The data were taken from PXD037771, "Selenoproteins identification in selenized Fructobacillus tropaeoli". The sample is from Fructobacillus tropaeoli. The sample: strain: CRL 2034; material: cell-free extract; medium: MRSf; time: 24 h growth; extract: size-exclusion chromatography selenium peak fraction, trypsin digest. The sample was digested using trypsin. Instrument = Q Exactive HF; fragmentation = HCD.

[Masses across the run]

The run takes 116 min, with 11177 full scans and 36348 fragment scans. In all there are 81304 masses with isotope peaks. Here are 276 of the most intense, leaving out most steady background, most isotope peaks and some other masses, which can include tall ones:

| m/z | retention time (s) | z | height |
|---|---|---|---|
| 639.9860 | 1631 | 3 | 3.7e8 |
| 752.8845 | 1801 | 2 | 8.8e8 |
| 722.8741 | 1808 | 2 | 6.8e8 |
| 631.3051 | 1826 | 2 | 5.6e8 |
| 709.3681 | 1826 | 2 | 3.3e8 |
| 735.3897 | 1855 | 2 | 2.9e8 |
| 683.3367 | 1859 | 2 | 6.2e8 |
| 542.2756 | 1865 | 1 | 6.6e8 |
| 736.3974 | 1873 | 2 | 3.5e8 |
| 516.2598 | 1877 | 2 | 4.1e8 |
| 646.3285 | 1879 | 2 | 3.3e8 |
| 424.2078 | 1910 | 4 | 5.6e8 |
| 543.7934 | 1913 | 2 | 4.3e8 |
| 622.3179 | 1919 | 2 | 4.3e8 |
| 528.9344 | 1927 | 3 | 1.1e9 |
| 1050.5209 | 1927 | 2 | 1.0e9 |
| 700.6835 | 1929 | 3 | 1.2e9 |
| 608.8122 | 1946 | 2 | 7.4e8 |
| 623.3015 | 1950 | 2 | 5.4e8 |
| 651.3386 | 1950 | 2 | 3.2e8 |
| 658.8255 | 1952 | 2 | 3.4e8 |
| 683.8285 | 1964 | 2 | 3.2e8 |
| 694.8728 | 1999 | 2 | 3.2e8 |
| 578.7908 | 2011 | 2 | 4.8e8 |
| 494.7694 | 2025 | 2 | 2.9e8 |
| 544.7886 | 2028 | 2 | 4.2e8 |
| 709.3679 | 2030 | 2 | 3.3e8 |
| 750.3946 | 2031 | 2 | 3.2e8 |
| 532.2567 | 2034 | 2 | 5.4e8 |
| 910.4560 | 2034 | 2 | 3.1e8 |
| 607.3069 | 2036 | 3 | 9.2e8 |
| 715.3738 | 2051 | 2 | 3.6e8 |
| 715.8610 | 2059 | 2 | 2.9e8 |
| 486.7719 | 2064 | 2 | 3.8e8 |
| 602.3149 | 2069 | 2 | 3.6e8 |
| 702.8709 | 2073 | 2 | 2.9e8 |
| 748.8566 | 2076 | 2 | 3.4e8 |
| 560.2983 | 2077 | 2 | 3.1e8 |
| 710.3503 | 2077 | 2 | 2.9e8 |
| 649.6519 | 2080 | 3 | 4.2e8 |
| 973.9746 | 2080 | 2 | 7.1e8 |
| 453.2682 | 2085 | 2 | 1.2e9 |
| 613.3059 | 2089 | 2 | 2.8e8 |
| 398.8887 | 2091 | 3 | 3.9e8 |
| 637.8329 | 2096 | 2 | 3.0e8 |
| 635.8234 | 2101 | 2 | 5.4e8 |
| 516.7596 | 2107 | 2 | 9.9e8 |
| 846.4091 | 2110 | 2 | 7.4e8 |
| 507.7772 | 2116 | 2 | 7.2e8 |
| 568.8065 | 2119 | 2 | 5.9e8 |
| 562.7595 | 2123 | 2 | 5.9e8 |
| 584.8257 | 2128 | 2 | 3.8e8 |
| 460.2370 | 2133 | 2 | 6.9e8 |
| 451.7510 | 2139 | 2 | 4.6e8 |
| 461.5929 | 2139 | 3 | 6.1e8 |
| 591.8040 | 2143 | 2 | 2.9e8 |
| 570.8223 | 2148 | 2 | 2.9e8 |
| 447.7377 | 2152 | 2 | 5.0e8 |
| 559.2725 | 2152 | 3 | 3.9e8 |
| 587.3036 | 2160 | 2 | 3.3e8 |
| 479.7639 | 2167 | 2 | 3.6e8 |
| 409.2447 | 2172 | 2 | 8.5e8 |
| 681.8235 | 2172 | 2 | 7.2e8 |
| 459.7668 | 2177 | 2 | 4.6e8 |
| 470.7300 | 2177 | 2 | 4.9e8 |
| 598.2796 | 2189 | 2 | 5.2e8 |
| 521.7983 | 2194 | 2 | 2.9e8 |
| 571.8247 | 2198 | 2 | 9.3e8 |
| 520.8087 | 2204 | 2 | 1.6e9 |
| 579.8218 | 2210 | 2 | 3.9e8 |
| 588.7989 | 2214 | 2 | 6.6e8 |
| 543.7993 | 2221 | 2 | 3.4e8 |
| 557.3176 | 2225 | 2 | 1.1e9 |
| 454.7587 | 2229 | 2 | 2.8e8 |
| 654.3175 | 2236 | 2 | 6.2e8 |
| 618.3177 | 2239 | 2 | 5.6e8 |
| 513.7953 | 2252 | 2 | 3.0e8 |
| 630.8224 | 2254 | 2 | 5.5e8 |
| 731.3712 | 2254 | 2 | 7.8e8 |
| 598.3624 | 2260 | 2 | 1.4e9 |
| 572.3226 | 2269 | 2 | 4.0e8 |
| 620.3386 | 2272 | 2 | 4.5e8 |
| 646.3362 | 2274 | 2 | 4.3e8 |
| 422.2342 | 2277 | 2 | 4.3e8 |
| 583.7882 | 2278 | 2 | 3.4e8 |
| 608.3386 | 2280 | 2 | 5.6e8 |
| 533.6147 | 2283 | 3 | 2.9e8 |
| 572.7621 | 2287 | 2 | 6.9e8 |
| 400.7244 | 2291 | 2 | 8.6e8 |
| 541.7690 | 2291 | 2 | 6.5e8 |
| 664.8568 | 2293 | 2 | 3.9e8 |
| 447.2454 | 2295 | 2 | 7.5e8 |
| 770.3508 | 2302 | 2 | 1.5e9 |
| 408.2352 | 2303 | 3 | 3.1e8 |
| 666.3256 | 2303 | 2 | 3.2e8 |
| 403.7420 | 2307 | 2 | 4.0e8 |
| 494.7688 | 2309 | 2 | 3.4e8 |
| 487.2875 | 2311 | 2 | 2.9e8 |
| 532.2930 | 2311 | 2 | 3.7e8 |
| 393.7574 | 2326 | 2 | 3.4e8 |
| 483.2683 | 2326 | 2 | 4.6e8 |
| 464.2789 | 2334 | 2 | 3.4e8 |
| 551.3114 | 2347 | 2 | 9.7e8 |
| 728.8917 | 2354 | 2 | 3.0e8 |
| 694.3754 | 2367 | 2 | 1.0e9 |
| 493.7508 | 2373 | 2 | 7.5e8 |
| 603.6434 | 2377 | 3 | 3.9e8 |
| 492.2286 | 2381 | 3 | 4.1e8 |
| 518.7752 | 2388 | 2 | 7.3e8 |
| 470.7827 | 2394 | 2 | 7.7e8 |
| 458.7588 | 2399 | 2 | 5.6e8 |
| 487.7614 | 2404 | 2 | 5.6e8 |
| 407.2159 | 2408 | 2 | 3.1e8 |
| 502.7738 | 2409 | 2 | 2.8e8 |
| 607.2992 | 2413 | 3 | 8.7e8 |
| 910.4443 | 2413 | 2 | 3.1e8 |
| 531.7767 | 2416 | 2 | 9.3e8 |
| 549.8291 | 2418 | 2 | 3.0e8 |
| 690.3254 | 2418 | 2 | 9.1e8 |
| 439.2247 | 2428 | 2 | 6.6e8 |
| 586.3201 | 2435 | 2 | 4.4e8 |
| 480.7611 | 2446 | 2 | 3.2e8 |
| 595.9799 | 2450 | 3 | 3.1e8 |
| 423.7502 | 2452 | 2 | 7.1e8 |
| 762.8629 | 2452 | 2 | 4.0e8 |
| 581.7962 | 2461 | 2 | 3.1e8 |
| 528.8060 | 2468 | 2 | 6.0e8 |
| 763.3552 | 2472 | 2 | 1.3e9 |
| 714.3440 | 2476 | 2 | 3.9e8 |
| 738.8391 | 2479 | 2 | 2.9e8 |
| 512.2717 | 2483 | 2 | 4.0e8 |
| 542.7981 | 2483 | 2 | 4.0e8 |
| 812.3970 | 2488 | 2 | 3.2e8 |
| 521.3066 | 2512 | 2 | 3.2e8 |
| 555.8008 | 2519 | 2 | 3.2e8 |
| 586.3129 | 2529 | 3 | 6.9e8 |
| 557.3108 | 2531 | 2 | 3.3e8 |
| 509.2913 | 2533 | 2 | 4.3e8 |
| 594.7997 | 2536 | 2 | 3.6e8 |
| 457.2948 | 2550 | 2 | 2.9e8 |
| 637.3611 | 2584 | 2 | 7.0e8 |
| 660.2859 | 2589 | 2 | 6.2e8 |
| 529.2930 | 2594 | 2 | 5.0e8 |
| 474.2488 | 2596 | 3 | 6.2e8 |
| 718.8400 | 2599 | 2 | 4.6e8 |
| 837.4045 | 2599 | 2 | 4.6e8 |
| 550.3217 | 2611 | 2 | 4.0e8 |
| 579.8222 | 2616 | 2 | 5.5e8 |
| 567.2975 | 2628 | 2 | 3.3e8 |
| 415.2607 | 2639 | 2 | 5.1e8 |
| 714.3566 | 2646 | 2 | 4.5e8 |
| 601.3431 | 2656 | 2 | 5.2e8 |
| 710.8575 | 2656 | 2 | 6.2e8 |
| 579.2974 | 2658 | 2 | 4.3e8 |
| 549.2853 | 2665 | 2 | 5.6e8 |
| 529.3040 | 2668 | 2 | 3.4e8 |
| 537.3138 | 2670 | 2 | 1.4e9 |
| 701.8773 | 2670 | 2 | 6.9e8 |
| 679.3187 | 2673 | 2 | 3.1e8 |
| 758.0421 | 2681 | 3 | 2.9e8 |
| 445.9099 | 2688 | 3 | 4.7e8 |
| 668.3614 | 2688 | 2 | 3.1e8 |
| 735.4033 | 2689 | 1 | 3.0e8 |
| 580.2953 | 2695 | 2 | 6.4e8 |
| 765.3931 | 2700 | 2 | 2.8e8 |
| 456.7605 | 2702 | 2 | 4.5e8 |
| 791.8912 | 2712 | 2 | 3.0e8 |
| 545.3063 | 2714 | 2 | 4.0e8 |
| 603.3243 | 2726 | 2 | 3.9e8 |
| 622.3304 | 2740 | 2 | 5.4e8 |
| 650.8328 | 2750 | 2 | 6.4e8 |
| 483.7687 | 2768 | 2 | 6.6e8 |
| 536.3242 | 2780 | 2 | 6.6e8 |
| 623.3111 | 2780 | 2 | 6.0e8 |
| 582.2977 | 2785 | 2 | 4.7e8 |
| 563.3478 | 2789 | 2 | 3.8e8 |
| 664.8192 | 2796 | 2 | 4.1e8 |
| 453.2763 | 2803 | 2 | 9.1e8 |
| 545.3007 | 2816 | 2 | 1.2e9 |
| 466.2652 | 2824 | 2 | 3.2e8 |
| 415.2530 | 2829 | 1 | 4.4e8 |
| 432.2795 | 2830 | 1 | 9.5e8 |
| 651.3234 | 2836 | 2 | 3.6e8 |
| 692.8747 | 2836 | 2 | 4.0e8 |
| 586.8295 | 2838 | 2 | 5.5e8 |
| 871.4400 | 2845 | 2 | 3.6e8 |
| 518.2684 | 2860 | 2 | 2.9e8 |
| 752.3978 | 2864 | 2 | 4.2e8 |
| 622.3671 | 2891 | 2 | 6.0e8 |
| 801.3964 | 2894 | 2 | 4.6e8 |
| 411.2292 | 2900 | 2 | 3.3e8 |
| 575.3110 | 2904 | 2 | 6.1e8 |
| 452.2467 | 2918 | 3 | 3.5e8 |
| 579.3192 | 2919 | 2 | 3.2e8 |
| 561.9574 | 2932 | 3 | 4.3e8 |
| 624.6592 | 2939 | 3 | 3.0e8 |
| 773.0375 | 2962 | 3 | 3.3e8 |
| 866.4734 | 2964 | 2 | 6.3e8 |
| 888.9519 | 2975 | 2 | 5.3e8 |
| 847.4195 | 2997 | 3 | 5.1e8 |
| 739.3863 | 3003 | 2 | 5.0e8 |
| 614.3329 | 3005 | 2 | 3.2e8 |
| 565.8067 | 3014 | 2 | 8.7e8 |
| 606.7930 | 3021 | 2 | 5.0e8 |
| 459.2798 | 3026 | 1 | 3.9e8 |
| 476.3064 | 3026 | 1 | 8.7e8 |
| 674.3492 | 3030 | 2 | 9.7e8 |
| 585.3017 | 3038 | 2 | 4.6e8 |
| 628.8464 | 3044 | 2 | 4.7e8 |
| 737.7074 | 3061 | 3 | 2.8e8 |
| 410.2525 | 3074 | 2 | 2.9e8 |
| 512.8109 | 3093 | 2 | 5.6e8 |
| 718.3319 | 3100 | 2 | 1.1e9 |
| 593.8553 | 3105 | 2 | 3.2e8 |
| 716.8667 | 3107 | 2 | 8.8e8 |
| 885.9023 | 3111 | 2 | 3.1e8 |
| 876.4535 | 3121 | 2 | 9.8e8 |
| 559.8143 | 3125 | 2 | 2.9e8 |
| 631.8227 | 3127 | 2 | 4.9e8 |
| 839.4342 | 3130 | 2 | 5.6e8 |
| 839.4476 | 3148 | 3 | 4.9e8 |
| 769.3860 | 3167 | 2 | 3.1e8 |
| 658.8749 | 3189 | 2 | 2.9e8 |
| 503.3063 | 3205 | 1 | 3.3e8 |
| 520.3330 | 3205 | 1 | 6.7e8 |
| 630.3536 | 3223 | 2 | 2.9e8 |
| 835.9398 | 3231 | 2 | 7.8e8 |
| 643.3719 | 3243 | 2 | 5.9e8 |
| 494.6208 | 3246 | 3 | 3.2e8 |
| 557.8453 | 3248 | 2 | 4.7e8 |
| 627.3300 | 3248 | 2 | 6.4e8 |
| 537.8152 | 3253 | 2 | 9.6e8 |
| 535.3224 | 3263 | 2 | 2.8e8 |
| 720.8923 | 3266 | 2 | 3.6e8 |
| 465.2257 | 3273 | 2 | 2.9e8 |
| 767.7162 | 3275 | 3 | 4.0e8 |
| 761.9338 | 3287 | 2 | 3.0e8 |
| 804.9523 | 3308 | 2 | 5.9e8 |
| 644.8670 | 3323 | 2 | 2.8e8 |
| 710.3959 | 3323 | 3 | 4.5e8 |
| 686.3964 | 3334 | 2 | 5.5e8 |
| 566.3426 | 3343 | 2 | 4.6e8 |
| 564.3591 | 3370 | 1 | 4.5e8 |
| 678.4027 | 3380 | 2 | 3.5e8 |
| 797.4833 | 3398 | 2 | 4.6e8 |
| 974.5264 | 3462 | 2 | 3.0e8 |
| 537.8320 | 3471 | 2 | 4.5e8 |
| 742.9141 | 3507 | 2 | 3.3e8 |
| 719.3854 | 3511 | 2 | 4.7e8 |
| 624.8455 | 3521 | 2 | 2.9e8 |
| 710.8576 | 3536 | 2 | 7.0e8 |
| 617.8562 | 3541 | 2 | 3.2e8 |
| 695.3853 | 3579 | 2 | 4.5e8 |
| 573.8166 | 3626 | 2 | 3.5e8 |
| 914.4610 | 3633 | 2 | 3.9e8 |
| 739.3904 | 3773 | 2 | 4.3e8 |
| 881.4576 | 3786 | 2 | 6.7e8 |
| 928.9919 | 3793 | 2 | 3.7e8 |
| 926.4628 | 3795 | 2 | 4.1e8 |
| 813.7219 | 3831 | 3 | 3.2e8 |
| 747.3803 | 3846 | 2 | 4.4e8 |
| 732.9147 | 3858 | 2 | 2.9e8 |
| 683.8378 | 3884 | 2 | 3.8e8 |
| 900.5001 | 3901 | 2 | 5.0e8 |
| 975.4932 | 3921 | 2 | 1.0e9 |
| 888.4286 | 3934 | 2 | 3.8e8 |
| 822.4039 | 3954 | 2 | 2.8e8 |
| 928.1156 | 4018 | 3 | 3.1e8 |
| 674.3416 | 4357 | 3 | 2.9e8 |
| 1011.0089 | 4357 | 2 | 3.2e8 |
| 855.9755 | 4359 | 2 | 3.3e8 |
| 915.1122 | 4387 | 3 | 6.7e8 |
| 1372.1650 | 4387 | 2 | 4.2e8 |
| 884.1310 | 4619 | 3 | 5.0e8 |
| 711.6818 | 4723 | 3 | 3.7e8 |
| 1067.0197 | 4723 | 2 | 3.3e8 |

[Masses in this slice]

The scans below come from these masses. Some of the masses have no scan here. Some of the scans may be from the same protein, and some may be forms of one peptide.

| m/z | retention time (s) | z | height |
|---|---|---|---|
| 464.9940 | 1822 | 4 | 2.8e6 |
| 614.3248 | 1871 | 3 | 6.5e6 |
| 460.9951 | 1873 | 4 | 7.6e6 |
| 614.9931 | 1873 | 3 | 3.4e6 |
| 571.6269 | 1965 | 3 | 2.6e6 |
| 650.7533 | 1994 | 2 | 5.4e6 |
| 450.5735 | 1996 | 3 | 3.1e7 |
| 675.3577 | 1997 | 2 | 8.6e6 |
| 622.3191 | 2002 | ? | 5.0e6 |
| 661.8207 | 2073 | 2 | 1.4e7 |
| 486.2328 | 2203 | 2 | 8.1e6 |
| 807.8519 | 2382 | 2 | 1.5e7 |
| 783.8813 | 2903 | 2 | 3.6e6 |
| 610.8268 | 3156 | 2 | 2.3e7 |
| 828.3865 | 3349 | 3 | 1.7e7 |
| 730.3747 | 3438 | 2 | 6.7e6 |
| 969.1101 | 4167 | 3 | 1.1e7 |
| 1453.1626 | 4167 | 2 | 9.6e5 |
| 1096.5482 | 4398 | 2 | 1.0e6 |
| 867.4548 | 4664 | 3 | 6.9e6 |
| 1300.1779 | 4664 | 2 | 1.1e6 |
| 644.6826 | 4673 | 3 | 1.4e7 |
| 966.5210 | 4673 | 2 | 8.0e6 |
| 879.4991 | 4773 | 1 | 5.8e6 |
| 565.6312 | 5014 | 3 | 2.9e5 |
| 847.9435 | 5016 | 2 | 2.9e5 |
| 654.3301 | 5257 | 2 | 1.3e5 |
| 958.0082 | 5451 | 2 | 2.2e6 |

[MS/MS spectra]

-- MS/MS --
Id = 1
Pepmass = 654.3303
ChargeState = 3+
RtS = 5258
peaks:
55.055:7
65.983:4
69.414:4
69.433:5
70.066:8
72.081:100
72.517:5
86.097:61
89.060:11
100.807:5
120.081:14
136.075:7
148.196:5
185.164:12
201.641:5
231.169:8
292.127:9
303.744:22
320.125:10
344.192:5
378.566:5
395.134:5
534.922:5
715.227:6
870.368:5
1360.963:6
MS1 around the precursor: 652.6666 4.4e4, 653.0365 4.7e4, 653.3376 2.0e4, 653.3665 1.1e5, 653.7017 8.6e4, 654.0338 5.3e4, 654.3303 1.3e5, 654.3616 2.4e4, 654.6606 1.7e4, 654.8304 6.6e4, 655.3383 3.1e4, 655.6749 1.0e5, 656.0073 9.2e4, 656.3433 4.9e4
Peaks accounted for: none made
Proposed peptides: unassigned

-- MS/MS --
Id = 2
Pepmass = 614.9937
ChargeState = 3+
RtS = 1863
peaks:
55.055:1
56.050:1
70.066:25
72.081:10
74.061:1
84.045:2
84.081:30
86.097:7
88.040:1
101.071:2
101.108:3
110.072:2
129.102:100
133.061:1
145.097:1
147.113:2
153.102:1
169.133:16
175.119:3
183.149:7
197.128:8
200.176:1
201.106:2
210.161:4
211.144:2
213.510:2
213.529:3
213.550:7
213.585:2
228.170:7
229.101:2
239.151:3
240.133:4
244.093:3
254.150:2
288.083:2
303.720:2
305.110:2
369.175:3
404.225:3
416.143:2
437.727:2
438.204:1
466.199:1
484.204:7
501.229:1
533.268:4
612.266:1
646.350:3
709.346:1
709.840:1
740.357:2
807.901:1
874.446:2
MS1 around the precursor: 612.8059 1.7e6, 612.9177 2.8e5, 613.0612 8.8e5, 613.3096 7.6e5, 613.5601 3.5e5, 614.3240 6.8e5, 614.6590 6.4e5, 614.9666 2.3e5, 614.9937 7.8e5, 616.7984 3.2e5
Peaks accounted for: immonium K-NH3 84.081, immonium P 70.066, immonium V 72.081, b2 228.170, immonium L/I 86.097, int. PVGDD 484.204, y4 533.268, b2-H2O 210.161, int. PVGD 369.175, y1 175.119, a1 101.108, y3 404.225, y5 646.350, immonium Q 101.071, y7 874.446, immonium E-H2O 84.045, int. GDDQ 416.143, b2-NH3 211.144, int. GDD 288.083, y7^2+ 437.727, int. PVG 254.150, immonium T 74.061, y12^2+ 709.346, immonium D 88.040, a2 200.176, int. PVGDDQ 612.266
Proposed peptides:
1) KVPVGDDQKPMIEQTR as its M+2 isotope - 0.90

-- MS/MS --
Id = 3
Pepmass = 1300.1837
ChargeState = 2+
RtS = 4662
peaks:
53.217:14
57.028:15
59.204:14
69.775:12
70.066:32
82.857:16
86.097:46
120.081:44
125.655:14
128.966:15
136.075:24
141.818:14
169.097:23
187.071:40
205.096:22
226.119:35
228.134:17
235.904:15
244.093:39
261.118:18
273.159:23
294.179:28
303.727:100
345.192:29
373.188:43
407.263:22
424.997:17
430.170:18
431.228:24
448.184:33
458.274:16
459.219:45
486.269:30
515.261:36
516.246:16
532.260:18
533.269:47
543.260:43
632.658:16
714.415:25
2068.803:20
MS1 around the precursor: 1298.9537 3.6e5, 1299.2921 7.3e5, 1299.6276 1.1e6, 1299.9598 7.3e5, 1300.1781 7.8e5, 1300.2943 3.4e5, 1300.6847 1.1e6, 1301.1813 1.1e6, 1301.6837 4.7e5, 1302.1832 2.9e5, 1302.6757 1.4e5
Peaks accounted for: immonium L/I 86.097, immonium F 120.081, b6-H2O 543.260, int. PAGF 373.188, int. GEG 244.093, int. PAG 226.119, b5 448.184, immonium P 70.066, int. PAGFL 486.269, y2 294.179, immonium Y 136.075, b2 205.096, y3 407.263, b5-H2O 430.170
Proposed peptides:
1) GFGEGIPAGFLTYPVSQAADITIFK - 0.35

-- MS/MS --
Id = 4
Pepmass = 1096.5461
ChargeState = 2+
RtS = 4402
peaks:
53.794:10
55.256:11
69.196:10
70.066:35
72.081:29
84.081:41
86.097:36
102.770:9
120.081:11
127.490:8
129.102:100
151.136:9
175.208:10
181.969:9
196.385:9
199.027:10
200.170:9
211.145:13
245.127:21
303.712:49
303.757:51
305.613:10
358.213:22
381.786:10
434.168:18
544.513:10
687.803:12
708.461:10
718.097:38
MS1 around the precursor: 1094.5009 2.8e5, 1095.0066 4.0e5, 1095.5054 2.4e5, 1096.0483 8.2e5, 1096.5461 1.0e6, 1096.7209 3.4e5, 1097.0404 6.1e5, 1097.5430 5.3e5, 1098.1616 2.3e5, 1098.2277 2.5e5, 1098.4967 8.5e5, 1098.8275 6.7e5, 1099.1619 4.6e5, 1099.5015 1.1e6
Peaks accounted for: none made
Proposed peptides: unknown

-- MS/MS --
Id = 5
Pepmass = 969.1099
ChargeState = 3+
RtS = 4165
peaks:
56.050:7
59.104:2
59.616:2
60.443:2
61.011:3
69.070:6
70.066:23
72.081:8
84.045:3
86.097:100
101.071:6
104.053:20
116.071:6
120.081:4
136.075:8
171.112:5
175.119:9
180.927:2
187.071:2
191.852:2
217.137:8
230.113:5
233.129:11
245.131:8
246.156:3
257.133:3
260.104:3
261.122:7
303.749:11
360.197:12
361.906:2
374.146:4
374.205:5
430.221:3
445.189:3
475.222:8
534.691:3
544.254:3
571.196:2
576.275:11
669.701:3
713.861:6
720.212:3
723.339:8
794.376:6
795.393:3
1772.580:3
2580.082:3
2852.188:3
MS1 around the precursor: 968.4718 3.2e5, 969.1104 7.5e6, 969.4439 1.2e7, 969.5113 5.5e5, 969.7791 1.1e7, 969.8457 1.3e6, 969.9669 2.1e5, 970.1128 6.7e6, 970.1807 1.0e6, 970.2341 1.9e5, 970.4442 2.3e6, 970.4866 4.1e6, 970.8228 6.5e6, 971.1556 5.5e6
Peaks accounted for: immonium L/I 86.097, immonium P 70.066, immonium M 104.053, y3 360.197, int. PY-CO 233.129, y5 576.275, y1 175.119, int. IM-CO 217.137, y4 475.222, immonium Y 136.075, int. IM 245.131, immonium V 72.081, y6 723.339, int. PY 261.122, y7 794.376, immonium Q 101.071, b2 171.112, int. TQ 230.113, int. PYI 374.205, immonium F 120.081, int. MQN 374.146, y2 246.156, int. MQ 260.104, immonium E-H2O 84.045, b5 544.254, int. GE 187.071
Proposed peptides:
1) VAMQNSGEFDPYIMIADTQAFTDNAR - 0.90

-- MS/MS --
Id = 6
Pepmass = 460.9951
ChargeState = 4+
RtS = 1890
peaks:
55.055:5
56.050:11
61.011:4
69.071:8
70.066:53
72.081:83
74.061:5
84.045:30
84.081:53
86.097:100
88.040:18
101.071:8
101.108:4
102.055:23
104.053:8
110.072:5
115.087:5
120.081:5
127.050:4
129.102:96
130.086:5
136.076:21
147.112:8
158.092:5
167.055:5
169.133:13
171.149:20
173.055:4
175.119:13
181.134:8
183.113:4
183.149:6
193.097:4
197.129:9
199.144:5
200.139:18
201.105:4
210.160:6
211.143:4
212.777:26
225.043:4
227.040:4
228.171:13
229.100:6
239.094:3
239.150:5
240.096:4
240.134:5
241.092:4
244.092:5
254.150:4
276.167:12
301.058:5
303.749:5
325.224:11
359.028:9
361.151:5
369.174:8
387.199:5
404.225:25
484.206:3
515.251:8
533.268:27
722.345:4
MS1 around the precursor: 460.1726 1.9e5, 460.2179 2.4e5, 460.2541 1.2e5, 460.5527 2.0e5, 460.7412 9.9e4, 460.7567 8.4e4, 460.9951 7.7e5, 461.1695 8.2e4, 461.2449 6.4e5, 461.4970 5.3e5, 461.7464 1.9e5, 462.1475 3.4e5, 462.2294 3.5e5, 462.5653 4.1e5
Peaks accounted for: immonium L/I 86.097, immonium V 72.081, immonium K-NH3 84.081, immonium P 70.066, immonium E-H2O 84.045, y4 533.268, y3 404.225, immonium E 102.055, immonium D 88.040, int. VP-CO 169.133, b2 228.171, y1 175.119, y2 276.167, b3 325.224, int. VP 197.129, immonium M 104.053, immonium Q 101.071, int. PM 229.100, b2-H2O 210.160, int. DQ 244.092, immonium T 74.061, y3-NH3 387.199, y1-NH3 158.092, int. PM-CO 201.105, int. GD 173.055, a1 101.108, int. PVG 254.150, b2-NH3 211.143, int. PVGDD 484.206
Proposed peptides:
1) KVPVGDDQKPMIEQTR - 0.90

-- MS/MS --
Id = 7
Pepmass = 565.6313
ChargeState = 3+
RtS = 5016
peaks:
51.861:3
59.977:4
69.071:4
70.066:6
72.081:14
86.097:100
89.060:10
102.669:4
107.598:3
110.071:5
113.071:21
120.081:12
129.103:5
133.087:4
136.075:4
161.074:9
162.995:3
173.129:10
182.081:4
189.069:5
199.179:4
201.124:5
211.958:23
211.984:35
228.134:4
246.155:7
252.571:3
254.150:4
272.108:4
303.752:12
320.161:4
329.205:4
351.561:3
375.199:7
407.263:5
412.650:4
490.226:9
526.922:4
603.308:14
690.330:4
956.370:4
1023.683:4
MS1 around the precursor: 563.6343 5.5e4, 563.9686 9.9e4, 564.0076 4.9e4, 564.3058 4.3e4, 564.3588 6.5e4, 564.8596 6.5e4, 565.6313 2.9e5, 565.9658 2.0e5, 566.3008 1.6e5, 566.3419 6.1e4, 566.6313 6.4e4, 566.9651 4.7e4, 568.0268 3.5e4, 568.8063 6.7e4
Peaks accounted for: immonium L/I 86.097, immonium V 72.081, y5 603.308, immonium F 120.081, int. TV-CO 173.129, a2 161.074, b5 490.226, y2 246.155, y3 375.199, int. TV 201.124, b2 189.069, int. TAF 320.161, b3-H2O 272.108, b7-H2O 690.330
Proposed peptides:
1) GMTVTAFIASLIDEAR - 0.90

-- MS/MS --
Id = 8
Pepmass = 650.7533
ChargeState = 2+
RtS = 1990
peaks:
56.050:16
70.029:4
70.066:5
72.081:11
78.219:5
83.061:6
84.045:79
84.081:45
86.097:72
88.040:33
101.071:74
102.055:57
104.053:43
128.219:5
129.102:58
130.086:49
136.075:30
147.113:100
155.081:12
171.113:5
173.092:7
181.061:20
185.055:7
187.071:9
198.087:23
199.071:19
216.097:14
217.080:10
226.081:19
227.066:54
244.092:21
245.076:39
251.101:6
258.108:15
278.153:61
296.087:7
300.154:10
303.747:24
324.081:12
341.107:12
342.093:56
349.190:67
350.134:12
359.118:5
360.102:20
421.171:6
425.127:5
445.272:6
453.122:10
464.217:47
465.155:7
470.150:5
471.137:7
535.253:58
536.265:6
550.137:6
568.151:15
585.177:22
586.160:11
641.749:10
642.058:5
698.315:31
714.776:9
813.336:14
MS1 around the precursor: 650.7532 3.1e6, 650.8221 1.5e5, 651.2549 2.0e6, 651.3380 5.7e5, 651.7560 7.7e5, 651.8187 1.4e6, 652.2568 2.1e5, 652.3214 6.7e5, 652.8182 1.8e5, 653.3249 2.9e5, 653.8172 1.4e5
Peaks accounted for: y1 147.113, immonium E-H2O 84.045, a1 101.071, y3 349.190, y2 278.153, y5 535.253, y1-H2O 129.102, immonium E 102.055, b3-NH3 342.093, b2-NH3 227.066, y1-NH3 130.086, y4 464.217, immonium K-NH3 84.081, immonium M 104.053, int. DE 245.076, immonium D 88.040, y6 698.315, immonium Y 136.075, b5-H2O 585.177, b2 244.092, int. DDE 360.102, b2-H2O 226.081, int. ADA 258.108, a2 216.097, y7 813.336, b3-H2O 341.107, int. DYA 350.134, b5-NH3 586.160, int. DE-CO 217.080, precursor-H2O^2+ 641.749, int. AD 187.071, b4-NH3 471.137, int. YADA 421.171, b4-H2O 470.150, b3 359.118
Proposed peptides:
1) QDDEDYADAMK - 0.99

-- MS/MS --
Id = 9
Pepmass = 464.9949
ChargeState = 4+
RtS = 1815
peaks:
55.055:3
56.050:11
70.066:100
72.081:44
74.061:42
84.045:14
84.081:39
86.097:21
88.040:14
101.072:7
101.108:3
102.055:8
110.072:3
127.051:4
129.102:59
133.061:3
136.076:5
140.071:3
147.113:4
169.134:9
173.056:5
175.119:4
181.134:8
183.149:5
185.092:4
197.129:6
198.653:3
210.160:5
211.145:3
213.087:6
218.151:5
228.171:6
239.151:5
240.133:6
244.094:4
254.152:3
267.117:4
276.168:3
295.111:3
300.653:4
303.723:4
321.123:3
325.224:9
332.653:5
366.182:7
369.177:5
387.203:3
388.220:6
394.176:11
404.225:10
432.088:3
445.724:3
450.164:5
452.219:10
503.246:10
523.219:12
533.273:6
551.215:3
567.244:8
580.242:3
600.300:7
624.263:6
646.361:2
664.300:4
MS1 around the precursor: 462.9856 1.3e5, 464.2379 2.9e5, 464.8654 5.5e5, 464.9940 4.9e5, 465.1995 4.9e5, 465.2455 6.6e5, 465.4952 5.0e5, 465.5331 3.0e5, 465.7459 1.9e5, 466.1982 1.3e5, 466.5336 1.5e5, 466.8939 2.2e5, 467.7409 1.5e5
Against scan 6, the neutral mass is about 16.00 Da heavier. The peaks in common include scan 6's b2, b3, y1, y2, y3 and y4.
Peaks accounted for: immonium P 70.066, immonium V 72.081, immonium T 74.061, immonium K-NH3 84.081, immonium L/I 86.097, immonium D 88.040, immonium E-H2O 84.045, y3 404.225, b3 325.224, immonium E 102.055, immonium Q 101.072, b2 228.171, y4 533.273, b2-H2O 210.160, int. PVGD 369.177, y1 175.119, y7^2+ 445.724, b2-NH3 211.145, a1 101.108, int. PVG 254.152, y2 276.168, y3-NH3 387.203, y5 646.361
Proposed peptides:
1) KVPVGDDQKPM[+15.9949]IEQTR - 0.99

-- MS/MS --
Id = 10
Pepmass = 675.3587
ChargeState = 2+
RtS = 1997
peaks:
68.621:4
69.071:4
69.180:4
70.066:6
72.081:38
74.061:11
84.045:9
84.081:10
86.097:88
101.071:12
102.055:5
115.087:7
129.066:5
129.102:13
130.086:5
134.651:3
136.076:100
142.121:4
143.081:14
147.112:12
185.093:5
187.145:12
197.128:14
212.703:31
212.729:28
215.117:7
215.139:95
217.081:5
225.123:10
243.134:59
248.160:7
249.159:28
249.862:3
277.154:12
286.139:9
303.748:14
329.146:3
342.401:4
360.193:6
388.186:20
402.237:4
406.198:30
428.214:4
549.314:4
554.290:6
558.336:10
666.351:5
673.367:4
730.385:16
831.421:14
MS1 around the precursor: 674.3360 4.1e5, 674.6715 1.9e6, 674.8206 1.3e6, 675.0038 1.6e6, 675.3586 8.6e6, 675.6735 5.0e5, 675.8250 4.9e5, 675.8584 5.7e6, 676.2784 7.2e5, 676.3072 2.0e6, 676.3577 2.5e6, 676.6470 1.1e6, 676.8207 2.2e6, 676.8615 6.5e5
Peaks accounted for: immonium Y 136.076, a2 215.139, immonium L/I 86.097, b2 243.134, b3 406.198, int. IY-CO 249.159, b3-H2O 388.186, y7 730.385, y8 831.421, y1-H2O 129.102, int. IY 277.154, y1 147.112, immonium T 74.061, y5 558.336, b2-H2O 225.123, immonium K-NH3 84.081, immonium E-H2O 84.045, y10^2+ 554.290, immonium P 70.066, y1-NH3 130.086, precursor-H2O^2+ 666.351, a1 102.055, y6 673.367, y4 402.237
Proposed peptides:
1) EIYLTGDRPTGK - 0.99

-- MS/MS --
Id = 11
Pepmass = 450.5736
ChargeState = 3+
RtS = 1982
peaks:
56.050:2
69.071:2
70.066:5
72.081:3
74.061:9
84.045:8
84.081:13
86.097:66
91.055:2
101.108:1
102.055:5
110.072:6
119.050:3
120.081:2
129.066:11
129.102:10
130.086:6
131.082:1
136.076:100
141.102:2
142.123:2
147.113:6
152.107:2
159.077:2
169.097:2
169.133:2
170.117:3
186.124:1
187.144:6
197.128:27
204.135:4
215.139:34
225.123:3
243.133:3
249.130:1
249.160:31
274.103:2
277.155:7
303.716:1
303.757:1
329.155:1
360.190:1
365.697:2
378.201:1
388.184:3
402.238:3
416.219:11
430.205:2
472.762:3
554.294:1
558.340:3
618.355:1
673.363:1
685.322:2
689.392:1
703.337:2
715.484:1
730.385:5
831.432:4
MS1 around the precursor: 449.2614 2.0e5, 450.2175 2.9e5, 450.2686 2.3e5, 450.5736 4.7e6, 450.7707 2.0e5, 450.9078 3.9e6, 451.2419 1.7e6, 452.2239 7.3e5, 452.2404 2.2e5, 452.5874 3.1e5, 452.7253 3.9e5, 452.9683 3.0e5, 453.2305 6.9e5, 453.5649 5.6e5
Same neutral mass as scan 10, at another charge and at about the same time. Recurring here: that scan's b2, y1, y4, y5, y6, y7, y8 and y10^2+.
Peaks accounted for: immonium Y 136.076, immonium L/I 86.097, a2 215.139, int. IY-CO 249.160, immonium K-NH3 84.081, y8^2+ 416.219, y1-H2O 129.102, y1^2+ 74.061, immonium E-H2O 84.045, int. IY 277.155, y1 147.113, y1-NH3 130.086, immonium P 70.066, a1 102.055, y7 730.385, y2 204.135, y8 831.432, b3-H2O 388.184, b2 243.133, y4 402.238, b2-H2O 225.123, y5 558.340, y9^2+ 472.762, y7^2+ 365.697, int. TG 159.077, int. TGDR 430.205, int. TGD 274.103, int. TG-CO 131.082, y6 673.363, y2-H2O 186.124, int. GDR 329.155, a3 378.201, y10^2+ 554.294, immonium K 101.108
Proposed peptides:
1) EIYLTGDRPTGK - 0.99

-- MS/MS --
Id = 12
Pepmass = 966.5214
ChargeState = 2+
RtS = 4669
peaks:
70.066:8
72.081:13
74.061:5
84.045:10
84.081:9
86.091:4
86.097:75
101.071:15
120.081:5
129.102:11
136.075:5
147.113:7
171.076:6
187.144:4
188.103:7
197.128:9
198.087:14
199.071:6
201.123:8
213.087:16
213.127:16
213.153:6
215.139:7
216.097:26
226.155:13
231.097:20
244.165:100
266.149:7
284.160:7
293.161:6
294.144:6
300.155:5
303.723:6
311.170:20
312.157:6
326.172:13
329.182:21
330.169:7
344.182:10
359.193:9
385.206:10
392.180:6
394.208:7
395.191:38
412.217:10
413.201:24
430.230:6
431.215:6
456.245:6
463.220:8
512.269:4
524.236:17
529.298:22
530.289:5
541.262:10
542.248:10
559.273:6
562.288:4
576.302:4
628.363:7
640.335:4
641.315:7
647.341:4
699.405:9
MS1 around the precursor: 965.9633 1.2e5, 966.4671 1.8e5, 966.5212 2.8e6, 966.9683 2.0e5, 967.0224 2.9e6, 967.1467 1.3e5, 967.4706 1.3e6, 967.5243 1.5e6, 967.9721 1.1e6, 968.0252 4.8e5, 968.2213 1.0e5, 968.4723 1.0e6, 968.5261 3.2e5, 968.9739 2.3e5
Peaks accounted for: y2 244.165, immonium L/I 86.097, b2 216.097, b4-NH3 413.201, y5 529.298, b3 329.182, b3-H2O 311.170, int. TE 231.097, int. DP 213.087, a1 101.071, b2-H2O 198.087, immonium V 72.081, int. LDP 326.172, y2-H2O 226.155, y1-H2O 129.102, b5-NH3 542.248, int. LTE 344.182, b4-H2O 412.217, b5-H2O 541.262, immonium E-H2O 84.045, int. VGLD 385.206, y3 359.193, int. LT-H2O 197.128, immonium K-NH3 84.081, y7 699.405, int. ALDY 463.220, immonium P 70.066, int. SL 201.123, a2 188.103, y6 628.363, int. TEV 330.169, y1 147.113, b6-NH3 641.315, int. LT 215.139, b3-NH3 312.157, b2-NH3 199.071, b4 430.230, b5 559.273, int. LDY 392.180, int. SLTE 431.215, immonium T 74.061, immonium Y 136.075, int. EVA 300.155, b6-H2O 640.335, int. LT-CO 187.144, y5-NH3 512.269
Proposed peptides:
1) QSLTEVALDYLAVGLDPK - 0.99

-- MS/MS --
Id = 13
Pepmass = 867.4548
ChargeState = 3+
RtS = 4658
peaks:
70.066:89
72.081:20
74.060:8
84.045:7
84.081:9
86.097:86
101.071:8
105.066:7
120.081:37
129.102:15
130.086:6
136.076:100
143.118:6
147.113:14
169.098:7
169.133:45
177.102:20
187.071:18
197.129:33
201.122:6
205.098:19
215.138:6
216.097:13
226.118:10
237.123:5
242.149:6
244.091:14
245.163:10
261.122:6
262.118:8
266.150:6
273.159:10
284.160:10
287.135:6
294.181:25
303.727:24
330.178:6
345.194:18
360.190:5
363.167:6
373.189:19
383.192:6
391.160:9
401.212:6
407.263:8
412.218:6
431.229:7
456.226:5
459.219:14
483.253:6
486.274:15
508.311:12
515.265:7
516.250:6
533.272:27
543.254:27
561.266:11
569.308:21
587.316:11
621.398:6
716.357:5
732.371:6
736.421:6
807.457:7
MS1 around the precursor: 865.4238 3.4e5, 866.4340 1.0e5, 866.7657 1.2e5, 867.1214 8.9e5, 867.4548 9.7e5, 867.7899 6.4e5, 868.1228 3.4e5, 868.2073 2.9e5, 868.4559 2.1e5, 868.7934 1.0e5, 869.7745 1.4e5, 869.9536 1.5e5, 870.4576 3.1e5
Peaks accounted for: immonium Y 136.076, immonium P 70.066, immonium L/I 86.097, int. PV-CO 169.133, immonium F 120.081, int. PV 197.129, a6 533.272, b6-H2O 543.254, y2 294.181, a2 177.102, immonium V 72.081, int. PAGF 373.189, b2 205.098, int. GE 187.071, y1-H2O 129.102, int. PAGFL 486.274, y1 147.113, int. GEG 244.091, int. SQ 216.097, y4 508.311, b6 561.266, int. PAGFLT 587.316, int. PAG 226.118, int. PVS 284.160, b4 391.160, immonium K-NH3 84.081, y1^2+ 74.060, b3 262.118, y3 407.263, immonium Q 101.071, int. PA 169.098, immonium E-H2O 84.045, y7 807.457, a4 363.167, y5 621.398, int. PVS-H2O 266.150, int. PVSQ 412.218, int. SQA 287.135, int. LT 215.138, int. PVSQA 483.253, int. YP 261.122, y1-NH3 130.086, y6 736.421, int. YPV 360.190
Proposed peptides:
1) GFGEGIPAGFLTYPVSQAADITIFK as its M+1 isotope - 0.90

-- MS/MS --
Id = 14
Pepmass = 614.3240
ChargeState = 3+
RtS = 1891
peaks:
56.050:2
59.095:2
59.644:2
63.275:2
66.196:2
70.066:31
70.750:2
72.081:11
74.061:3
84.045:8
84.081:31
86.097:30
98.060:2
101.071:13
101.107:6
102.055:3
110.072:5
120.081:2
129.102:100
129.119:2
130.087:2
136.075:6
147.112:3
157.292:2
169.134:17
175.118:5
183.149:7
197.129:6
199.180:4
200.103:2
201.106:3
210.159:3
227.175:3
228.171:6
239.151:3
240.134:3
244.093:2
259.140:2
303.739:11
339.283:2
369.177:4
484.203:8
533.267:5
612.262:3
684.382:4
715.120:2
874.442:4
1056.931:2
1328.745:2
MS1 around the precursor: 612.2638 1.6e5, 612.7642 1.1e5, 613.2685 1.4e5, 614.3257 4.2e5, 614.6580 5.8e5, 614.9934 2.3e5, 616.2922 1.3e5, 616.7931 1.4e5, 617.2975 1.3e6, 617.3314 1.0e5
The same neutral mass as scan 6, in a different charge state and at about the same time. The peaks in common include scan 6's b2, y1 and y4.
Peaks accounted for: immonium K-NH3 84.081, immonium P 70.066, immonium L/I 86.097, immonium Q 101.071, immonium V 72.081, immonium E-H2O 84.045, int. PVGDD 484.203, b2 228.171, a1 101.107, y1 175.118, y4 533.267, y7 874.442, int. PVGD 369.177, b2-H2O 210.159, immonium T 74.061, immonium E 102.055, int. PVGDDQ 612.262, y2-NH3 259.140
Proposed peptides:
1) KVPVGDDQKPMIEQTR - 0.90

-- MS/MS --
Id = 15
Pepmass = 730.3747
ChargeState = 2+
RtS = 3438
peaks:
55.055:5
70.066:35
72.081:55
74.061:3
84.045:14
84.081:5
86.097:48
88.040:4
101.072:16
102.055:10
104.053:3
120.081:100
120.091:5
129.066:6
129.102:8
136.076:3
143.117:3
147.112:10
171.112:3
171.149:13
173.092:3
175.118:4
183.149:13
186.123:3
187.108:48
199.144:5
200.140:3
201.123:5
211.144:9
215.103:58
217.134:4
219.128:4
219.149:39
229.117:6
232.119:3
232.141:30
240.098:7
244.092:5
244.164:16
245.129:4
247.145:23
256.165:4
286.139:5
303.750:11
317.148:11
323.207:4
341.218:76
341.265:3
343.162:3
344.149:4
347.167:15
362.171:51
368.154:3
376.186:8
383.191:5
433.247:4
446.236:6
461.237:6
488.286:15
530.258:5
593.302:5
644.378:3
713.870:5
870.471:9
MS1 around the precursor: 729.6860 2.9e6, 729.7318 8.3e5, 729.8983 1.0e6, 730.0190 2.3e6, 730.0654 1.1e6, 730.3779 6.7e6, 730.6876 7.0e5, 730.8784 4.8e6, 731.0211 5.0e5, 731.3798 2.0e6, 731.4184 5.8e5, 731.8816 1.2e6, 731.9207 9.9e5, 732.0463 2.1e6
Peaks accounted for: immonium F 120.081, y3 341.218, b2 215.103, immonium V 72.081, b3 362.171, a2 187.108, int. VF-CO 219.149, immonium P 70.066, int. VF 247.145, y2 244.164, y4 488.286, immonium E-H2O 84.045, immonium E 102.055, y1 147.112, y8 870.471, y1-H2O 129.102, int. FVE 376.186, b4 461.237, int. VE 229.117, int. PEGVF 530.258, int. VE-CO 201.123, int. PEGV 383.191, immonium K-NH3 84.081, int. EGV 286.139, a1 88.040, y3-H2O 323.207, a4 433.247, int. FP 245.129, int. FP-CO 217.134, y6 644.378
Proposed peptides:
1) DVFVEPEGVFPPK - 0.99

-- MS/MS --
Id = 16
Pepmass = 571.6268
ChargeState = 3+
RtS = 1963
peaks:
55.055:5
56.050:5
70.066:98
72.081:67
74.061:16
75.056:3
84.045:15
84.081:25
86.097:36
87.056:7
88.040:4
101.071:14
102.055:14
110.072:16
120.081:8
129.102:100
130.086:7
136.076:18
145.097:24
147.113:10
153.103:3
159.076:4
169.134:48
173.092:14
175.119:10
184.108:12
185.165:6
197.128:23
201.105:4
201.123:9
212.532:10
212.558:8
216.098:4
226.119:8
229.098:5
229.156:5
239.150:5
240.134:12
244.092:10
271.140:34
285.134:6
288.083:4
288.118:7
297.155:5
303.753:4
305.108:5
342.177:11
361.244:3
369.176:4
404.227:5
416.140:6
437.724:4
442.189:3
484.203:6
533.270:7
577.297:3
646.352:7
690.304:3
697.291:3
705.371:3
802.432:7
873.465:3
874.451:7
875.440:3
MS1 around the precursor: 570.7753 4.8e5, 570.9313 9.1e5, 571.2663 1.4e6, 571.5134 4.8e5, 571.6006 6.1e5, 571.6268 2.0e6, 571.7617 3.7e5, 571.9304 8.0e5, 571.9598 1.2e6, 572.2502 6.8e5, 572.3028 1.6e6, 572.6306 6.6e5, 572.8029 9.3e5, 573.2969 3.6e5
Against scan 14, the neutral mass is about 128.09 Da lighter. Recurring here: that scan's y1, y4 and y7.
Peaks accounted for: immonium P 70.066, immonium V 72.081, a2 169.134, immonium L/I 86.097, immonium K-NH3 84.081, b2 197.128, immonium T 74.061, immonium E-H2O 84.045, immonium Q 101.071, immonium E 102.055, y1 175.119, y7 874.451, y5 646.352, y4 533.270, int. PVGDD 484.203, int. GDDQ 416.140, y3 404.227, int. PVGD 369.176, y7^2+ 437.724, immonium D 88.040, int. GDD 288.083
Proposed peptides:
1) VPVGDDQKPMIEQTR - 0.90

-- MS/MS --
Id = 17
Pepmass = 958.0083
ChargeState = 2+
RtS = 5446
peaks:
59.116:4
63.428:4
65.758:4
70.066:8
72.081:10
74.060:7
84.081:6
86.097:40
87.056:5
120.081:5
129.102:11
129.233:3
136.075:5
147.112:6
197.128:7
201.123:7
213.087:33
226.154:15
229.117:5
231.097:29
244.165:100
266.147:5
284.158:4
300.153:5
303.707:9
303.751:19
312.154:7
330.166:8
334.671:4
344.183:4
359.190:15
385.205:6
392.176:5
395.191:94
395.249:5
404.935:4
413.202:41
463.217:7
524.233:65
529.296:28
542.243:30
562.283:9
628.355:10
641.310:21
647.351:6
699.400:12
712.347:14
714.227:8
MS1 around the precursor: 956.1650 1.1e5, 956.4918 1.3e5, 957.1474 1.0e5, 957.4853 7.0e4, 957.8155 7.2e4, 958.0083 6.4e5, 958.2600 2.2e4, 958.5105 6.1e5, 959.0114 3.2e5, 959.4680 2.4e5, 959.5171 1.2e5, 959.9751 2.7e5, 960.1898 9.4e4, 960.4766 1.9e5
Compared with scan 12, this peptide measures about 17.03 Da lighter. Recurring here: that scan's y1, y2, y3, y5 and y7. Shifted by that mass: that scan's b3 to 312.154, b4 to 413.202, b5 to 542.243.
Peaks accounted for: y2 244.165, b4-H2O 395.191, b5-H2O 524.233, b4 413.202, immonium L/I 86.097, int. DP 213.087, b5 542.243, int. TE 231.097, y5 529.296, b6 641.310, y3 359.190, y2-H2O 226.154, b7 712.347, y7 699.400, y1-H2O 129.102, immonium V 72.081, int. TEV 330.166, immonium P 70.066, immonium T 74.060, int. SL 201.123, b3 312.154, int. ALDY 463.217, a4 385.205, y1 147.112, immonium K-NH3 84.081, immonium Y 136.075, int. EVA 300.153, int. EV 229.117, a3 284.158, int. LTE 344.183
Proposed peptides:
1) [-17.0265]-QSLTEVALDYLAVGLDPK - 0.99

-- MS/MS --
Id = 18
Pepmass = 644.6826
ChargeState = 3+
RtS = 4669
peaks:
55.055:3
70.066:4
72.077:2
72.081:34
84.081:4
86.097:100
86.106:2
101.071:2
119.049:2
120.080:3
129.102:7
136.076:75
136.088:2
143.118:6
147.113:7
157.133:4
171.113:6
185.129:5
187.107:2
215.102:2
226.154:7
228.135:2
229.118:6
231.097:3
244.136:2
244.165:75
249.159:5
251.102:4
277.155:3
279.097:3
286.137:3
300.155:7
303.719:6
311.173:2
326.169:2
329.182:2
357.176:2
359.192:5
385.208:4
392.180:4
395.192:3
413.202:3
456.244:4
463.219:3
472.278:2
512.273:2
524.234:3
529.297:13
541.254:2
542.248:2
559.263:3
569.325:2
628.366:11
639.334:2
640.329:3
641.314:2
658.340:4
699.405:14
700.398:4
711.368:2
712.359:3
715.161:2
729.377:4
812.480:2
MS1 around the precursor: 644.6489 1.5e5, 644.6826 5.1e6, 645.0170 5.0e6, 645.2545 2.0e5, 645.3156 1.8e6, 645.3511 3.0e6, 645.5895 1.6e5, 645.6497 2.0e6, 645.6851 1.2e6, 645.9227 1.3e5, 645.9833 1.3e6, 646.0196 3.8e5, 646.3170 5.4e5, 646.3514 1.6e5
Same neutral mass as scan 12, in a different charge state and at about the same time. The peaks in common include that scan's b3, y1, y2, y3, y5, y6 and y7.
Peaks accounted for: immonium L/I 86.097, immonium Y 136.076, y2 244.165, immonium V 72.081, y7 699.405, y5 529.297, y6 628.366, y2-H2O 226.154, y1 147.113, int. EVA 300.155, y1-H2O 129.102, int. EV 229.118, int. VA-CO 143.118, int. VA 171.113, int. AL 185.129, y3 359.192, int. YL-CO 249.159, int. DY-CO 251.102, b7 729.377, int. LDY 392.180, int. VGLD 385.208, b6 658.340, immonium P 70.066, immonium K-NH3 84.081, int. AL-CO 157.133, int. DY 279.097, int. TE 231.097, int. GLD 286.137, b4-NH3 413.202, int. YL 277.155, int. ALDY 463.219, b6-H2O 640.329, a1 101.071, b7-H2O 711.368, y8 812.480, b5-NH3 542.248, b6-NH3 641.314, y4 472.278, b3-H2O 311.173, y5-NH3 512.273, int. AVG 228.135, int. LDP 326.169, b3 329.182
Proposed peptides:
1) QSLTEVALDYLAVGLDPK - 0.99

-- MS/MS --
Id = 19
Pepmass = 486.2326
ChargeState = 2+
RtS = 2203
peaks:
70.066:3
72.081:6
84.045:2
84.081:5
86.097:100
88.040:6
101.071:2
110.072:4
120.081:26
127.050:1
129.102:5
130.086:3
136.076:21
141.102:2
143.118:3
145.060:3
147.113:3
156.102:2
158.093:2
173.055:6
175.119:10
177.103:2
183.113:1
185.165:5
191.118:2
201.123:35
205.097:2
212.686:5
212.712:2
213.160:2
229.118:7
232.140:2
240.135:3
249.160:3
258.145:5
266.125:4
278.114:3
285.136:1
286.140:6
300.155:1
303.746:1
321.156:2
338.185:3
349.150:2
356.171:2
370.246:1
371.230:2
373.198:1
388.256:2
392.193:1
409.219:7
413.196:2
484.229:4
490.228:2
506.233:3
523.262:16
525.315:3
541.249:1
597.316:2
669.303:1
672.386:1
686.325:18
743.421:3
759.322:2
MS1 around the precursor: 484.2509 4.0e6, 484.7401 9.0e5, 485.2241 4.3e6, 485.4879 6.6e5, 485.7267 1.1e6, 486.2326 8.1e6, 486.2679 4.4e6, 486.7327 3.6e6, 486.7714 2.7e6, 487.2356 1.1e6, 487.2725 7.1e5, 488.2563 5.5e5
Peaks accounted for: none made
Proposed peptides: unassigned
Seems to contain ions of: DIAFHQLK, charge 2, m/z 486.27; its peaks: y1 147.113, b2 229.118, b3 300.155, y3 388.256, y4 525.315, y5 672.386, y6 743.421

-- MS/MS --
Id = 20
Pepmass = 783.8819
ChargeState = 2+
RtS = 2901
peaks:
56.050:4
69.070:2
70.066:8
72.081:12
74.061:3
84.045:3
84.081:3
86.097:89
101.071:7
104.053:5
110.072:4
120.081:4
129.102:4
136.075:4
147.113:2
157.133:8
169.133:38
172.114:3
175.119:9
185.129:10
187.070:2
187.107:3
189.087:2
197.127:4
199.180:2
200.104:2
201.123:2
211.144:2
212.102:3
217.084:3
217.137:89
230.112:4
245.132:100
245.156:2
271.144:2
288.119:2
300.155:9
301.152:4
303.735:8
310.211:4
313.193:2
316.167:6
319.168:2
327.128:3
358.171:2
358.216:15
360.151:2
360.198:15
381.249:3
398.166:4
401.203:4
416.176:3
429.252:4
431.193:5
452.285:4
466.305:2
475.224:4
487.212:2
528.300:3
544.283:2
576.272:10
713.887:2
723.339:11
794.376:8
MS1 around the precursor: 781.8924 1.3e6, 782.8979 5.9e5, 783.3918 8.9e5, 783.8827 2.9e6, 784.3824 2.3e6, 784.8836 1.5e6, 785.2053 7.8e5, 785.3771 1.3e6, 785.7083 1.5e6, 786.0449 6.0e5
Compared with scan 5, this peptide measures about 1338.56 Da lighter. The peaks in common include that scan's y1, y3, y4, y5, y6 and y7.
Peaks accounted for: b2 245.132, immonium L/I 86.097, a2 217.137, y3 360.198, b3 358.216, y6 723.339, int. IA 185.129, y5 576.272, int. IAD 300.155, y1 175.119, int. IA-CO 157.133, y7 794.376, immonium Q 101.071, int. MIA 316.167, immonium M 104.053, int. MIAD 431.193, y4 475.224, immonium F 120.081, int. IADT 401.203, int. TQA 301.152, int. TQ 230.112, b4 429.252, int. ADTQ 416.176, immonium T 74.061, int. TQ-H2O 212.102, immonium Q-NH3 84.045, int. ADT 288.119, b5 544.283, int. QA 200.104, int. AD 187.070
Proposed peptides:
1) IMIADTQAFTDNAR - 0.99

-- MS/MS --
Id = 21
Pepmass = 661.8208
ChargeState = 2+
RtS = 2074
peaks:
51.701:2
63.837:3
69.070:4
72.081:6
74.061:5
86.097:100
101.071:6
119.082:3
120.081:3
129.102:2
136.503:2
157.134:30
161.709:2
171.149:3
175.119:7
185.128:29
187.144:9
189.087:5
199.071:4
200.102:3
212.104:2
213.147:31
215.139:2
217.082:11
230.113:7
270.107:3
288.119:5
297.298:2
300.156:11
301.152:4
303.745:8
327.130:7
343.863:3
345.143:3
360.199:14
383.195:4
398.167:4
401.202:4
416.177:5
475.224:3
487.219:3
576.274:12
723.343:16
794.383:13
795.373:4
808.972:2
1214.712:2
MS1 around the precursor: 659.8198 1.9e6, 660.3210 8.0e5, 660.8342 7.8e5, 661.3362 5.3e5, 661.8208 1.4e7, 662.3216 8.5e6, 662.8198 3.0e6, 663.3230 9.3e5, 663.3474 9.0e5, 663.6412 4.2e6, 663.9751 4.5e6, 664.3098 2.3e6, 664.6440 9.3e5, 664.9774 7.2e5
Compared with scan 20, the neutral mass is about 244.12 Da lighter. Recurring here: that scan's y1, y3, y4, y5, y6 and y7. Shifted by that mass: that scan's b4 to 185.128 (b2 here), b5 to 300.156 (b3 here).
Peaks accounted for: immonium L/I 86.097, a2 157.134, b2 185.128, y6 723.343, y3 360.199, y7 794.383, y5 576.274, int. DT 217.082, b3 300.156, y1 175.119, int. TQ 230.113, int. DTQ-H2O 327.130, immonium Q 101.071, int. ADTQ 416.177, int. DT-CO 189.087, immonium T 74.061, int. ADT 288.119, int. DT-H2O 199.071, int. TQA 301.152, b4-H2O 383.195, b4 401.202, int. DTQ 345.143, immonium F 120.081, y4 475.224, int. ADT-H2O 270.107, int. QA 200.102, int. TQ-H2O 212.104
Proposed peptides:
1) IADTQAFTDNAR - 0.99

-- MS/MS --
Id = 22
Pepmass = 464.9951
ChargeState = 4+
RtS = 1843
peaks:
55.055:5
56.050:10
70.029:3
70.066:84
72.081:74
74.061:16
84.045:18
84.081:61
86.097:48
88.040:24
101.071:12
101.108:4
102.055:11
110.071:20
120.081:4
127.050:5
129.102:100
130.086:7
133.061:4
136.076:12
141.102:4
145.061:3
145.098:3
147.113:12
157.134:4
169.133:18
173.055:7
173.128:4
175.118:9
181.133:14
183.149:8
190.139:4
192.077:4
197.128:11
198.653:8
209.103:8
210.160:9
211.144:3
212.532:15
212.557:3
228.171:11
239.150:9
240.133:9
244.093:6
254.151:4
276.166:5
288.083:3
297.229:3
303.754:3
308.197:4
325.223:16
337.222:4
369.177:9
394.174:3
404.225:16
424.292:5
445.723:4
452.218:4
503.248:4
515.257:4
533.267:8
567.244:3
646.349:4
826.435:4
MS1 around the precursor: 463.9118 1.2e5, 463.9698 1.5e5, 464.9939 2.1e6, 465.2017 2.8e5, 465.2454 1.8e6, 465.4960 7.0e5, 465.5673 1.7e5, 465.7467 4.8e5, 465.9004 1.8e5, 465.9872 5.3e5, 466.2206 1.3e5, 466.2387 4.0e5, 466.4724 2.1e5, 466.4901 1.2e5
Same precursor as scan 9 and at about the same time. The peaks in common include that scan's b2, b3, y1, y2, y3, y4, y5 and y7^2+.
Peaks accounted for: immonium P 70.066, immonium V 72.081, immonium K-NH3 84.081, immonium L/I 86.097, immonium D 88.040, immonium E-H2O 84.045, immonium T 74.061, y3 404.225, b3 325.223, immonium Q 101.071, immonium E 102.055, b2 228.171, b2-H2O 210.160, int. PVGD 369.177, y1 175.118, y4 533.267, y2 276.166, b4 424.292, a1 101.108, y4-H2O 515.257, b3-NH3 308.197, int. PVG 254.151, y5 646.349, y7^2+ 445.723, b2-NH3 211.144, a3 297.229, int. GDD 288.083
Proposed peptides:
1) KVPVGDDQKPM[+15.9949]IEQTR - 0.99

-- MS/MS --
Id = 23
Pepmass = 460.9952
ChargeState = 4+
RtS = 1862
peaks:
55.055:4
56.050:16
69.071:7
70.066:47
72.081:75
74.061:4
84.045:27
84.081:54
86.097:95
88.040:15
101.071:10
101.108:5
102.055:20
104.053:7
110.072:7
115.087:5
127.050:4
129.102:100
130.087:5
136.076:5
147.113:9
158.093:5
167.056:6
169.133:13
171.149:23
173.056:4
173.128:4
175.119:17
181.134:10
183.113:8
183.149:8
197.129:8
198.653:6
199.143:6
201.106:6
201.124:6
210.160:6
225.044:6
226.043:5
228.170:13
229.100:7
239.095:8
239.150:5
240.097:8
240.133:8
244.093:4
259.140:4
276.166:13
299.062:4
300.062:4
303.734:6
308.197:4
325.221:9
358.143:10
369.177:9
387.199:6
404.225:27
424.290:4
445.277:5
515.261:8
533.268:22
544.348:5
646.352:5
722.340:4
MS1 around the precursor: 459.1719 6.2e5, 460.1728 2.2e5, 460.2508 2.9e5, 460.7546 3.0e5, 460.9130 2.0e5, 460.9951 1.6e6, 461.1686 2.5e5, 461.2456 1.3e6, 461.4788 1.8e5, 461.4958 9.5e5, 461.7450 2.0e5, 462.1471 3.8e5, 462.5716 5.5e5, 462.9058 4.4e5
The same precursor as scan 6 and at about the same time. The peaks in common include that scan's b2, b3, y1, y2, y3 and y4.
Peaks accounted for: immonium L/I 86.097, immonium V 72.081, immonium K-NH3 84.081, immonium P 70.066, y3 404.225, immonium E-H2O 84.045, y4 533.268, immonium E 102.055, y1 175.119, immonium D 88.040, b2 228.170, int. VP-CO 169.133, y2 276.166, immonium Q 101.071, int. PVGD 369.177, b3 325.221, int. VP 197.129, y4-H2O 515.261, immonium M 104.053, int. PM 229.100, y3-NH3 387.199, b2-H2O 210.160, int. PM-CO 201.106, y5 646.352, y1-NH3 158.093, a1 101.108, int. DQ 244.093, b4 424.290, immonium T 74.061, int. GD 173.056, y2-NH3 259.140, b3-NH3 308.197
Proposed peptides:
1) KVPVGDDQKPMIEQTR - 0.99

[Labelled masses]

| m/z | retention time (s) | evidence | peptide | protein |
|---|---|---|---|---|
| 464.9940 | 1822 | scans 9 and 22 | KVPVGDDQKPM[+15.9949]IEQTR | Tryptophan--tRNA ligase (A0ABM9MVX5) |
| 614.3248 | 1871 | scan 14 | KVPVGDDQKPMIEQTR | Tryptophan--tRNA ligase (A0ABM9MVX5) |
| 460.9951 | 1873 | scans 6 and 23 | KVPVGDDQKPMIEQTR | Tryptophan--tRNA ligase (A0ABM9MVX5) |
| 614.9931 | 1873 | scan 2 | KVPVGDDQKPMIEQTR as its M+2 isotope | Tryptophan--tRNA ligase (A0ABM9MVX5) |
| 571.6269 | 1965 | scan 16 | VPVGDDQKPMIEQTR | Tryptophan--tRNA ligase (A0ABM9MVX5) |
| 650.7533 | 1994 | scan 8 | QDDEDYADAMK | CopG family transcriptional regulator (A0A3F3HAG5) |
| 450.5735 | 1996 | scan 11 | EIYLTGDRPTGK | Tryptophan--tRNA ligase (A0ABM9MVX5) |
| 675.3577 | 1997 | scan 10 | EIYLTGDRPTGK | Tryptophan--tRNA ligase (A0ABM9MVX5) |
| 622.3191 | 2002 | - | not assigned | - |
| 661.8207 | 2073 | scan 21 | IADTQAFTDNAR | Tryptophan--tRNA ligase (A0ABM9MVX5) |
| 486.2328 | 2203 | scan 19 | not assigned | - |
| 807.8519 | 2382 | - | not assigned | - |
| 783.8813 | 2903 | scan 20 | IMIADTQAFTDNAR | Tryptophan--tRNA ligase (A0ABM9MVX5) |
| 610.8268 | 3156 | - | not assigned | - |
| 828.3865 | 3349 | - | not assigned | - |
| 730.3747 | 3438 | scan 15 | DVFVEPEGVFPPK | Tryptophan--tRNA ligase (A0ABM9MVX5) |
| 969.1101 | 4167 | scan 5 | VAMQNSGEFDPYIMIADTQAFTDNAR | Tryptophan--tRNA ligase (A0ABM9MVX5) |
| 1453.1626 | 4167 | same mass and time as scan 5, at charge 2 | VAMQNSGEFDPYIMIADTQAFTDNAR | Tryptophan--tRNA ligase (A0ABM9MVX5) |
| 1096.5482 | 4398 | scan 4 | not assigned | - |
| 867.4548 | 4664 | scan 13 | GFGEGIPAGFLTYPVSQAADITIFK as its M+1 isotope | Tryptophan--tRNA ligase (A0ABM9MVX5) |
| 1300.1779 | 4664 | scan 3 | GFGEGIPAGFLTYPVSQAADITIFK (only a guess) | Tryptophan--tRNA ligase (A0ABM9MVX5), if the peptide is right |
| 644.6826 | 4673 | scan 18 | QSLTEVALDYLAVGLDPK | Tryptophan--tRNA ligase (A0ABM9MVX5) |
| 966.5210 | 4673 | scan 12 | QSLTEVALDYLAVGLDPK | Tryptophan--tRNA ligase (A0ABM9MVX5) |
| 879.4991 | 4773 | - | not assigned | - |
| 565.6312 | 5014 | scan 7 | GMTVTAFIASLIDEAR | CopG family transcriptional regulator (A0A3F3HAG5) |
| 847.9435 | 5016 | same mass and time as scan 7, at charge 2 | GMTVTAFIASLIDEAR | CopG family transcriptional regulator (A0A3F3HAG5) |
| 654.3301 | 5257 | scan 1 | not assigned | - |
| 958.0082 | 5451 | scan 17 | [-17.0265]-QSLTEVALDYLAVGLDPK | Tryptophan--tRNA ligase (A0ABM9MVX5) |

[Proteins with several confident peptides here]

- Scans 2, 5, 6, 9, 10, 11, 12, 13, 14, 15, 16, 17, 18, 20, 21, 22 and 23: 9 peptides of Tryptophan--tRNA ligase (R53137_KAKDMLNK_00957, A0ABM9MVX5). These scans cover residues 4-15, 29-54, 61-78, 121-145, 148-163 and 176-188 of its 338 residues. Scan 3 may belong here too.
- Scans 7 and 8: 2 peptides of CopG family transcriptional regulator (FTRO_0060990, A0A3F3HAG5). These scans cover residues 24-50 of its 71 residues.